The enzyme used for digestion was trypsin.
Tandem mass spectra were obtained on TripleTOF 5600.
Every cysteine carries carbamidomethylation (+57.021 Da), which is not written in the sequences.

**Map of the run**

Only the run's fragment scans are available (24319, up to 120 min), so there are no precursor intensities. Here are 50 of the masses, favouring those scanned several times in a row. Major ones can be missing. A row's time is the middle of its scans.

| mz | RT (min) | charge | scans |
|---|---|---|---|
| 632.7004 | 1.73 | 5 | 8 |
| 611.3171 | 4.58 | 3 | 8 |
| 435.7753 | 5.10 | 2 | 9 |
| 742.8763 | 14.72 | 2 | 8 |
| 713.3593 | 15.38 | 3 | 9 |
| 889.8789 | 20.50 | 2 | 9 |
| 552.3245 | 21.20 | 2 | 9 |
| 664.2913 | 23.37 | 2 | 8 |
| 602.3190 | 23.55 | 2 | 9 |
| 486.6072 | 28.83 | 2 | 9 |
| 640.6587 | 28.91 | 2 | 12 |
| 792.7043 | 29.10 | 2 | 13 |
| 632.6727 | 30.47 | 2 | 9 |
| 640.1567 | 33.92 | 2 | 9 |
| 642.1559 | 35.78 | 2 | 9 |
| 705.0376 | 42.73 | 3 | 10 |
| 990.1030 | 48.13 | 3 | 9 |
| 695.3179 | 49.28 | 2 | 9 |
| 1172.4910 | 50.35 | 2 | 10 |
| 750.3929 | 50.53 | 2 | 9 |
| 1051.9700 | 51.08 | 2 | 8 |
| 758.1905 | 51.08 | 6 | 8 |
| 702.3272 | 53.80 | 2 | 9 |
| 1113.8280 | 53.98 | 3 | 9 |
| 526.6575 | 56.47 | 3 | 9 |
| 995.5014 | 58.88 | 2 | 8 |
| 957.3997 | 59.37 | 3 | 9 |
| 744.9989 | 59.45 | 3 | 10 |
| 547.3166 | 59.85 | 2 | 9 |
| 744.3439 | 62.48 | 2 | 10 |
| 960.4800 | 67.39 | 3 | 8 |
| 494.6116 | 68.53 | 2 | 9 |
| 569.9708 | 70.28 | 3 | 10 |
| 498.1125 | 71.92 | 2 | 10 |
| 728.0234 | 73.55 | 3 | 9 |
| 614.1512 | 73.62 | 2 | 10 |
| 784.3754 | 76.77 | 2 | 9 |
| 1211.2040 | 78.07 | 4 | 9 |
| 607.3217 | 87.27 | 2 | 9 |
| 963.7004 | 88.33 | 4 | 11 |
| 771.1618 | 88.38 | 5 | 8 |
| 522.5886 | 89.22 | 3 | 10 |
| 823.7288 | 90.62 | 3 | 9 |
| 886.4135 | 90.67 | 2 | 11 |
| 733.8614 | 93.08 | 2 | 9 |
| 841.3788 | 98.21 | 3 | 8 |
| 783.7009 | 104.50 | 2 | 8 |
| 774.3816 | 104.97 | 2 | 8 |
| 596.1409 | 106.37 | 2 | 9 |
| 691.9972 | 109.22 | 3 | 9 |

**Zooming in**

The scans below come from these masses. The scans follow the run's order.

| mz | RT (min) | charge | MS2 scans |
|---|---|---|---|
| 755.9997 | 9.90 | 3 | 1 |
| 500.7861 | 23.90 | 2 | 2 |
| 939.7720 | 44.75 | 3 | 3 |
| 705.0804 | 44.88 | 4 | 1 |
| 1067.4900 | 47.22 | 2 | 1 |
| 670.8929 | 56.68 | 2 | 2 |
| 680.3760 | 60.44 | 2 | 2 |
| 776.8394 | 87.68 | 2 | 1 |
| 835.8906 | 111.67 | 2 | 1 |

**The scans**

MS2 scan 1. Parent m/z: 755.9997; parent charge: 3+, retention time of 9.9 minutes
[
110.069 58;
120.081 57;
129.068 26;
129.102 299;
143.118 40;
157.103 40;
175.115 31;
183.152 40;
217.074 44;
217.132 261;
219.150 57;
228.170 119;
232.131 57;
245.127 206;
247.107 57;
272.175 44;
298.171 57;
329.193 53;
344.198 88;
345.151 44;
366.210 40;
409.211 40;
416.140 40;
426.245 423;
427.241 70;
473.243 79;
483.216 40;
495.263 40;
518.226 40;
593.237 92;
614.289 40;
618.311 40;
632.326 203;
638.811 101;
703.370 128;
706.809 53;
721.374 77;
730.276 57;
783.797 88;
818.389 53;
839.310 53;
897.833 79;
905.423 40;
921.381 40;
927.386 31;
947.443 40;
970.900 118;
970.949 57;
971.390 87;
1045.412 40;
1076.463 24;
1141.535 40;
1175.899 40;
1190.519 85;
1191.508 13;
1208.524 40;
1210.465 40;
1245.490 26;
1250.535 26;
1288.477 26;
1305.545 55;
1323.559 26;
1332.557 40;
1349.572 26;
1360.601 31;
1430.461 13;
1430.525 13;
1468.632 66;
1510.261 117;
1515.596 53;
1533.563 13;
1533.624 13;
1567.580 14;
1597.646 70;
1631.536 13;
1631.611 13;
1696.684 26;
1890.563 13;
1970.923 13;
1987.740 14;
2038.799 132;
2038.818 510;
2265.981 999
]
Plausible peptides:
- VKPFVEYDNEEDAHS(ph)PPGR - confident
Assigned peaks:
- immonium H, 110.07
- immonium F, 120.08
- b2, 228.17
- y3, 329.19
- internal PFV, 344.20
- y4, 426.25
- y5-H3PO4, 495.26
- y5, 593.24
- y6-H3PO4, 632.33
- y7-H3PO4, 703.37
- y13^2+, 783.80
- y8-H3PO4, 818.39
- y14-H2O^2+, 839.31
- y9-H3PO4, 947.44
- y16^2+, 971.39
- y9, 1045.41
- y10-H3PO4, 1076.46
- y11-H3PO4, 1190.52
- y12-H3PO4, 1305.55
- y14-H3PO4, 1597.65
- y17, 2038.82
- precursor, 2265.98

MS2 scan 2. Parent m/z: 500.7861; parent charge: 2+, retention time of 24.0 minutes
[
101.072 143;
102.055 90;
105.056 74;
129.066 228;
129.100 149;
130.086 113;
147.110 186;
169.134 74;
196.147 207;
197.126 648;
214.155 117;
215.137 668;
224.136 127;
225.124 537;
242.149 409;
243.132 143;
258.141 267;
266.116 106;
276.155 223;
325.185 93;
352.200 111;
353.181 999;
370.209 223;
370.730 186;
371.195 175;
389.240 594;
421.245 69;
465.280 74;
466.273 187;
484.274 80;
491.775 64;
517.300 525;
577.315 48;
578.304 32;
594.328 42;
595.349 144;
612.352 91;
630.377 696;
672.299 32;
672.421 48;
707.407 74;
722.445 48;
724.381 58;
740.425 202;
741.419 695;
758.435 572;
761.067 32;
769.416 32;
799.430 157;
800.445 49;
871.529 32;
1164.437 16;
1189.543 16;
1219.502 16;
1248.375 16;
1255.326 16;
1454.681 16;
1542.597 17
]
Plausible peptides:
- EIQLQLEK - confident
Assigned peaks:
- immonium Q, 101.07
- a1, 102.06
- y1-H2O, 129.10
- y1-NH3, 130.09
- y1, 147.11
- internal IQ-CO, 214.16
- a2, 215.14
- b2-H2O, 225.12
- internal IQ, 242.15
- b2, 243.13
- y2-H2O, 258.14
- y2, 276.16
- b3-H2O, 353.18
- internal QLQ, 370.21
- b3, 371.20
- y3, 389.24
- b4-H2O, 466.27
- b4, 484.27
- precursor-H2O^2+, 491.78
- y4, 517.30
- b5-H2O, 594.33
- y5, 630.38
- b6-H2O, 707.41
- y6-H2O, 740.43
- y6-NH3, 741.42
- y6, 758.44
- y7, 871.53

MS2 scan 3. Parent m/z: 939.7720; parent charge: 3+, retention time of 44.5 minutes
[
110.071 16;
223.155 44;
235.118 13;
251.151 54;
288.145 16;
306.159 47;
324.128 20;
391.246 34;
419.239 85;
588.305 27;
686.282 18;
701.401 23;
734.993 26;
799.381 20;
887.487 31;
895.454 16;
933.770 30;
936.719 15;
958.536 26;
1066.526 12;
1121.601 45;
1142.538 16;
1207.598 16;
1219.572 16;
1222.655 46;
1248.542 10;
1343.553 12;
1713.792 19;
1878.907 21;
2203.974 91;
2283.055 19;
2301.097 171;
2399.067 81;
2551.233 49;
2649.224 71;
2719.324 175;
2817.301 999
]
Plausible peptides:
- APHLPGNQNNESTHTYASVIGSSLS(ph)R - unlikely
- APHLPGNQNNESTHTYASVIGSS(ph)LSR - unlikely
- APHLPGNQNNESTHTYASVIGS(ph)SLSR - unlikely
These differ only in where the modification sits.
Assigned peaks, assuming the first:
- immonium H, 110.07
- b3-H2O, 288.15
- b3, 306.16
- a4, 391.25
- b4, 419.24
- y6-H3PO4, 588.31
- y6, 686.28
- y7-H3PO4, 701.40
- y7, 799.38
- y9-H3PO4, 887.49
- precursor-H2O^3+, 933.77
- y10-H3PO4, 958.54
- b20^2+, 1066.53
- y11-H3PO4, 1121.60
- y23-H3PO4^2+, 1207.60
- y11, 1219.57
- y12-H3PO4, 1222.66
- y22-H3PO4, 2301.10
- y22, 2399.07
- y24-H3PO4, 2551.23
- y24, 2649.22
- precursor, 2817.30

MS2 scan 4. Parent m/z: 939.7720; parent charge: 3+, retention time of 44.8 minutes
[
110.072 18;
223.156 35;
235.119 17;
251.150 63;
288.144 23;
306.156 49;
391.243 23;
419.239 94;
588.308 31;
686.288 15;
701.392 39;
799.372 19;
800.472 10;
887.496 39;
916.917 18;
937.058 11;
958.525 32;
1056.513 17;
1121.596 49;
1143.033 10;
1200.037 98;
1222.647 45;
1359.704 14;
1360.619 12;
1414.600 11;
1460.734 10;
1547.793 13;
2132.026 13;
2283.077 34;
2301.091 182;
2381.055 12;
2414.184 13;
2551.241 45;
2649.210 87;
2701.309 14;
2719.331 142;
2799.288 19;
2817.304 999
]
Plausible peptides:
- APHLPGNQNNESTHTYASVIGSSLS(ph)R - unlikely
- APHLPGNQNNESTHTYASVIGSS(ph)LSR - unlikely
- APHLPGNQNNESTHTYASVIGS(ph)SLSR - unlikely
These differ only in where the modification sits.
Assigned peaks, assuming the first:
- immonium H, 110.07
- internal HL-CO, 223.16
- internal PH, 235.12
- internal HL, 251.15
- b3-H2O, 288.14
- b3, 306.16
- a4, 391.24
- b4, 419.24
- y6-H3PO4, 588.31
- y6, 686.29
- y7-H3PO4, 701.39
- y7, 799.37
- y8-H3PO4, 800.47
- y9-H3PO4, 887.50
- b17^2+, 916.92
- y10-H3PO4, 958.53
- y10, 1056.51
- y11-H3PO4, 1121.60
- y22^2+, 1200.04
- y12-H3PO4, 1222.65
- y13-H3PO4, 1359.70
- b13, 1360.62
- y14-H3PO4, 1460.73
- y15-H3PO4, 1547.79
- b20, 2132.03
- y22-H3PO4, 2301.09
- y22-H2O, 2381.06
- y23-H3PO4, 2414.18
- y24-H3PO4, 2551.24
- y24, 2649.21
- precursor, 2817.30

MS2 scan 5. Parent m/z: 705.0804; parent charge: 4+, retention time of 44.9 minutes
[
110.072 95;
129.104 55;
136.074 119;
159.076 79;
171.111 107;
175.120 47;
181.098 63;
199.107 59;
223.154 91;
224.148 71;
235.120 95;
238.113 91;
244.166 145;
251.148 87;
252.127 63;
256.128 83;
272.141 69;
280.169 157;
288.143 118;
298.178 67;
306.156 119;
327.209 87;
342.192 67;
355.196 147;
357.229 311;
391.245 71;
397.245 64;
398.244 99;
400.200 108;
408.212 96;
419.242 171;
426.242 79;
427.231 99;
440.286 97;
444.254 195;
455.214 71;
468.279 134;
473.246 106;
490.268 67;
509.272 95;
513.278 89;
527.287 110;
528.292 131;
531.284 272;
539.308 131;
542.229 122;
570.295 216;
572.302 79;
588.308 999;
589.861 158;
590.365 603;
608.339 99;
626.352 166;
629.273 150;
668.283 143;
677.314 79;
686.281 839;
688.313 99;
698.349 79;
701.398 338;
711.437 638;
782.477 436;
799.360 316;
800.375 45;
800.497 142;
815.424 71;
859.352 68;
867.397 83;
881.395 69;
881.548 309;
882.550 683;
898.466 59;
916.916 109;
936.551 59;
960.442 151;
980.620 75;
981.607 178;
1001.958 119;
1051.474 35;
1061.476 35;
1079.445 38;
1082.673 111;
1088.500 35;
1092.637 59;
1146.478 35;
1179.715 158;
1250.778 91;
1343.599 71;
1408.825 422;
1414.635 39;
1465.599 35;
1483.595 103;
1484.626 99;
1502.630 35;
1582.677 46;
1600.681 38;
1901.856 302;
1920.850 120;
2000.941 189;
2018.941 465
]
Plausible peptides:
- APHLPGNQNNESTHTYASVIGSSLS(ph)R - probable
Assigned peaks:
- immonium H, 110.07
- immonium Y, 136.07
- y1, 175.12
- b3-H2O, 288.14
- b3, 306.16
- y3-H3PO4, 357.23
- a4, 391.25
- b8^2+, 408.21
- b4, 419.24
- y4-H3PO4, 444.25
- y5-H3PO4, 531.28
- y4, 542.23
- y6-H3PO4, 588.31
- y5, 629.27
- y6-H2O, 668.28
- y6, 686.28
- y7-H3PO4, 701.40
- y7, 799.36
- b8, 815.42
- b16^2+, 881.40
- b17^2+, 916.92
- b18^2+, 960.44
- y18^2+, 1001.96
- b13-NH3, 1343.60
- b18-H2O, 1901.86
- b19-H2O, 2000.94
- b19, 2018.94
Looks chimeric with: SAAPTVVAPSAVLPK (2+), giving b2 159.08, y2 244.17, b6 527.29, b7 626.35, y7 711.44, y8 782.48, y9 881.55, y10 980.62

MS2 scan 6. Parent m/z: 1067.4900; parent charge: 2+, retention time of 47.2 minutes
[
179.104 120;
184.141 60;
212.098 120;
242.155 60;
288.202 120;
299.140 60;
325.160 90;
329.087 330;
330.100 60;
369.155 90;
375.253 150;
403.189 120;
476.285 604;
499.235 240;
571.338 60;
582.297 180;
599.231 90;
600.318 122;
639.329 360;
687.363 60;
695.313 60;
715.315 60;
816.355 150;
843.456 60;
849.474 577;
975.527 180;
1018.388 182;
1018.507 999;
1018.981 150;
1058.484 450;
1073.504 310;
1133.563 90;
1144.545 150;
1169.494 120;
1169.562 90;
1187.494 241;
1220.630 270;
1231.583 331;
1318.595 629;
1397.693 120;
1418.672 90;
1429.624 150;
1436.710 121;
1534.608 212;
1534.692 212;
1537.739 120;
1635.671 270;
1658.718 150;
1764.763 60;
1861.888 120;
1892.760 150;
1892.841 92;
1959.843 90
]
Plausible peptides:
- LQEGATSESSAGS(ph)PLYTSLR - confident
Assigned peaks:
- b2, 242.16
- y2, 288.20
- y4, 476.29
- b6-H2O, 582.30
- y13-H2O^2+, 715.32
- y7, 849.47
- y9-H3PO4, 975.53
- precursor-H3PO4^2+, 1018.51
- precursor-H2O^2+, 1058.48
- y9, 1073.50
- y10, 1144.55
- b13-H3PO4, 1187.49
- y12-H3PO4, 1220.63
- y11, 1231.58
- y12, 1318.60
- y13-H2O, 1429.62
- y14-H3PO4, 1436.71
- y14, 1534.69
- y15-H3PO4, 1537.74
- b16, 1658.72
- b19-H3PO4, 1861.89
- y18, 1892.84
- b19, 1959.84

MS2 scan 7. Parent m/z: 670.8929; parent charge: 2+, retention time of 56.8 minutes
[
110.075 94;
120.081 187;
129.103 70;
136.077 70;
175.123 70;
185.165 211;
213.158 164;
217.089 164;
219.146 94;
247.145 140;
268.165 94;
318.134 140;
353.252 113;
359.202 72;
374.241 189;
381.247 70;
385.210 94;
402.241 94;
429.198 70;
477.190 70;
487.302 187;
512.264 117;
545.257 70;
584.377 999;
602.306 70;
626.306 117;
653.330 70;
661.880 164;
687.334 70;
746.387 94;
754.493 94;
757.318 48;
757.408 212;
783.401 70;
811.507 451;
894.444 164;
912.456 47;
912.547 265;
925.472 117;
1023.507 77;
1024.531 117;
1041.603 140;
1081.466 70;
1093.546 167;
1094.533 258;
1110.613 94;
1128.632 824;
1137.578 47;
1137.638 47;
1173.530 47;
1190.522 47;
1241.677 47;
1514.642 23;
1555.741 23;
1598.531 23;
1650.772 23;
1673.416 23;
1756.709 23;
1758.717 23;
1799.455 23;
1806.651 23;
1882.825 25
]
Plausible peptides:
- VLSETGGIPIGIGK - confident
Assigned peaks:
- y1-H2O, 129.10
- a2, 185.17
- b2, 213.16
- internal GIP, 268.17
- y4, 374.24
- internal GIPI, 381.25
- b5-H2O, 512.26
- y6, 584.38
- b7-H2O, 626.31
- precursor-H2O^2+, 661.88
- y8, 754.49
- b8, 757.41
- y9, 811.51
- y10, 912.55
- y11, 1041.60
- y12-H2O, 1110.61
- y12, 1128.63
- b12, 1137.64

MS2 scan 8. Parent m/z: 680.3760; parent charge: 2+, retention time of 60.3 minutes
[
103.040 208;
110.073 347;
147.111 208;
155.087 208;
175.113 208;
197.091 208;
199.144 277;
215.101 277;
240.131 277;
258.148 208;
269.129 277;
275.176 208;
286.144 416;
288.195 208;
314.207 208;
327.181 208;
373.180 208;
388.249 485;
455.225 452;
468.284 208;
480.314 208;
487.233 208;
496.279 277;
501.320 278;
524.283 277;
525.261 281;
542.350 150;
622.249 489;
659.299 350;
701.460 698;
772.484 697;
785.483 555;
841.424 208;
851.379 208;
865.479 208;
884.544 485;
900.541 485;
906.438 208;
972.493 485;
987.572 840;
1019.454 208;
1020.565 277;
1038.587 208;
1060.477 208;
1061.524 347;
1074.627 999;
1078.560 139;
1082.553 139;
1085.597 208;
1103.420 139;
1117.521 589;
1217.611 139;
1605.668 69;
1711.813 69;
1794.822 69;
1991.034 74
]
Plausible peptides:
- (ac)-ATASSQASLLLQK - confident
Assigned peaks:
- y1, 147.11
- b2-H2O, 197.09
- b2, 215.10
- a3, 258.15
- y2, 275.18
- b3, 286.14
- internal SLL, 314.21
- y3, 388.25
- b7, 659.30
- y6, 701.46
- y7, 772.48
- y8, 900.54
- b10, 972.49
- y9, 987.57
- y10, 1074.63
- b11, 1085.60

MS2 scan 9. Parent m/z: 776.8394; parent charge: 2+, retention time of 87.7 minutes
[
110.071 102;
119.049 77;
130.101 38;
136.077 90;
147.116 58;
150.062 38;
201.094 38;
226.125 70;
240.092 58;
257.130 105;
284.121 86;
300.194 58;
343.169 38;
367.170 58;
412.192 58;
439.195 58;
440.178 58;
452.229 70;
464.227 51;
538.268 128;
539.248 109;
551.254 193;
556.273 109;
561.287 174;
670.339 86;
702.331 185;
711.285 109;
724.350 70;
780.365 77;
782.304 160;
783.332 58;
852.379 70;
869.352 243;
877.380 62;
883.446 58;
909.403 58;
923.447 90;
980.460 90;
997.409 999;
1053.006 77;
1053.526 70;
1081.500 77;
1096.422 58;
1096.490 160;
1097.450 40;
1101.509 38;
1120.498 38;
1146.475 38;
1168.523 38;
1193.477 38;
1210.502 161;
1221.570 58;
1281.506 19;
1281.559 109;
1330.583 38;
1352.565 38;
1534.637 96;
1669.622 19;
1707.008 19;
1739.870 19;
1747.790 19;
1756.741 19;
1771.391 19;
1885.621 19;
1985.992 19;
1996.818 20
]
Plausible peptides:
- EAAANVGASACSGMEK - confident
Assigned peaks:
- b5-H2O, 439.20
- b5-NH3, 440.18
- b6-H2O, 538.27
- b6-NH3, 539.25
- y5, 551.25
- b6, 556.27
- y6, 711.29
- y7, 782.30
- y8, 869.35
- y10, 997.41
- y11, 1096.49
- b13, 1146.48
- y12-NH3, 1193.48
- y12, 1210.50
- y13, 1281.56

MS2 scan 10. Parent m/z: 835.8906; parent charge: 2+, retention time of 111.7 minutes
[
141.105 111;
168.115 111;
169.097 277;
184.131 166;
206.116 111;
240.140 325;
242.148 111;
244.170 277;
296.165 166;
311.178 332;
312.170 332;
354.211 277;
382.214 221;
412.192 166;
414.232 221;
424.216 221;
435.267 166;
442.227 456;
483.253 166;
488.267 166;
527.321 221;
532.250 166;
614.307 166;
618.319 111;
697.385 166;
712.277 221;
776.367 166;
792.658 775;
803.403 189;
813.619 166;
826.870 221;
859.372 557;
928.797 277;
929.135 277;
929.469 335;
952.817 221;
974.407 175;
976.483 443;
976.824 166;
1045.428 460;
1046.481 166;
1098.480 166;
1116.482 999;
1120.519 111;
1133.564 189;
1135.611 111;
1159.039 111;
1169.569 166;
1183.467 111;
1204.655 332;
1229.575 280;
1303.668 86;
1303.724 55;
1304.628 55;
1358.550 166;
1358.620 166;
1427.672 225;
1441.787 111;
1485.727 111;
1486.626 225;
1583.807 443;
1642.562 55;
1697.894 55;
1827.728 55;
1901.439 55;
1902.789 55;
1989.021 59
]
Plausible peptides:
- LAGAEIAADGGGGEEEPK - probable
Assigned peaks:
- b3, 242.15
- y2, 244.17
- a5, 414.23
- b5-H2O, 424.22
- b5, 442.23
- b8, 697.39
- y9, 859.37
- y10, 974.41
- y11, 1045.43
- y12-H2O, 1098.48
- y12, 1116.48
- y13, 1229.58
- y14, 1358.62

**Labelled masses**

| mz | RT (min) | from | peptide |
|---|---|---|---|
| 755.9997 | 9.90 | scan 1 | VKPFVEYDNEEDAHS(ph)PPGR |
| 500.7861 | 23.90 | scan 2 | EIQLQLEK |
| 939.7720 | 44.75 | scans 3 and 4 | APHLPGNQNNESTHTYASVIGSSLS(ph)R (site uncertain) |
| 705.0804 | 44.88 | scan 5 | APHLPGNQNNESTHTYASVIGSSLS(ph)R |
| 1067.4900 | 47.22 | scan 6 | LQEGATSESSAGS(ph)PLYTSLR |
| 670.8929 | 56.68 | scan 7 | VLSETGGIPIGIGK |
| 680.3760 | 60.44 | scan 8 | (ac)-ATASSQASLLLQK |
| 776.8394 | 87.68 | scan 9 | EAAANVGASACSGMEK |
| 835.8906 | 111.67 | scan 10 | LAGAEIAADGGGGEEEPK |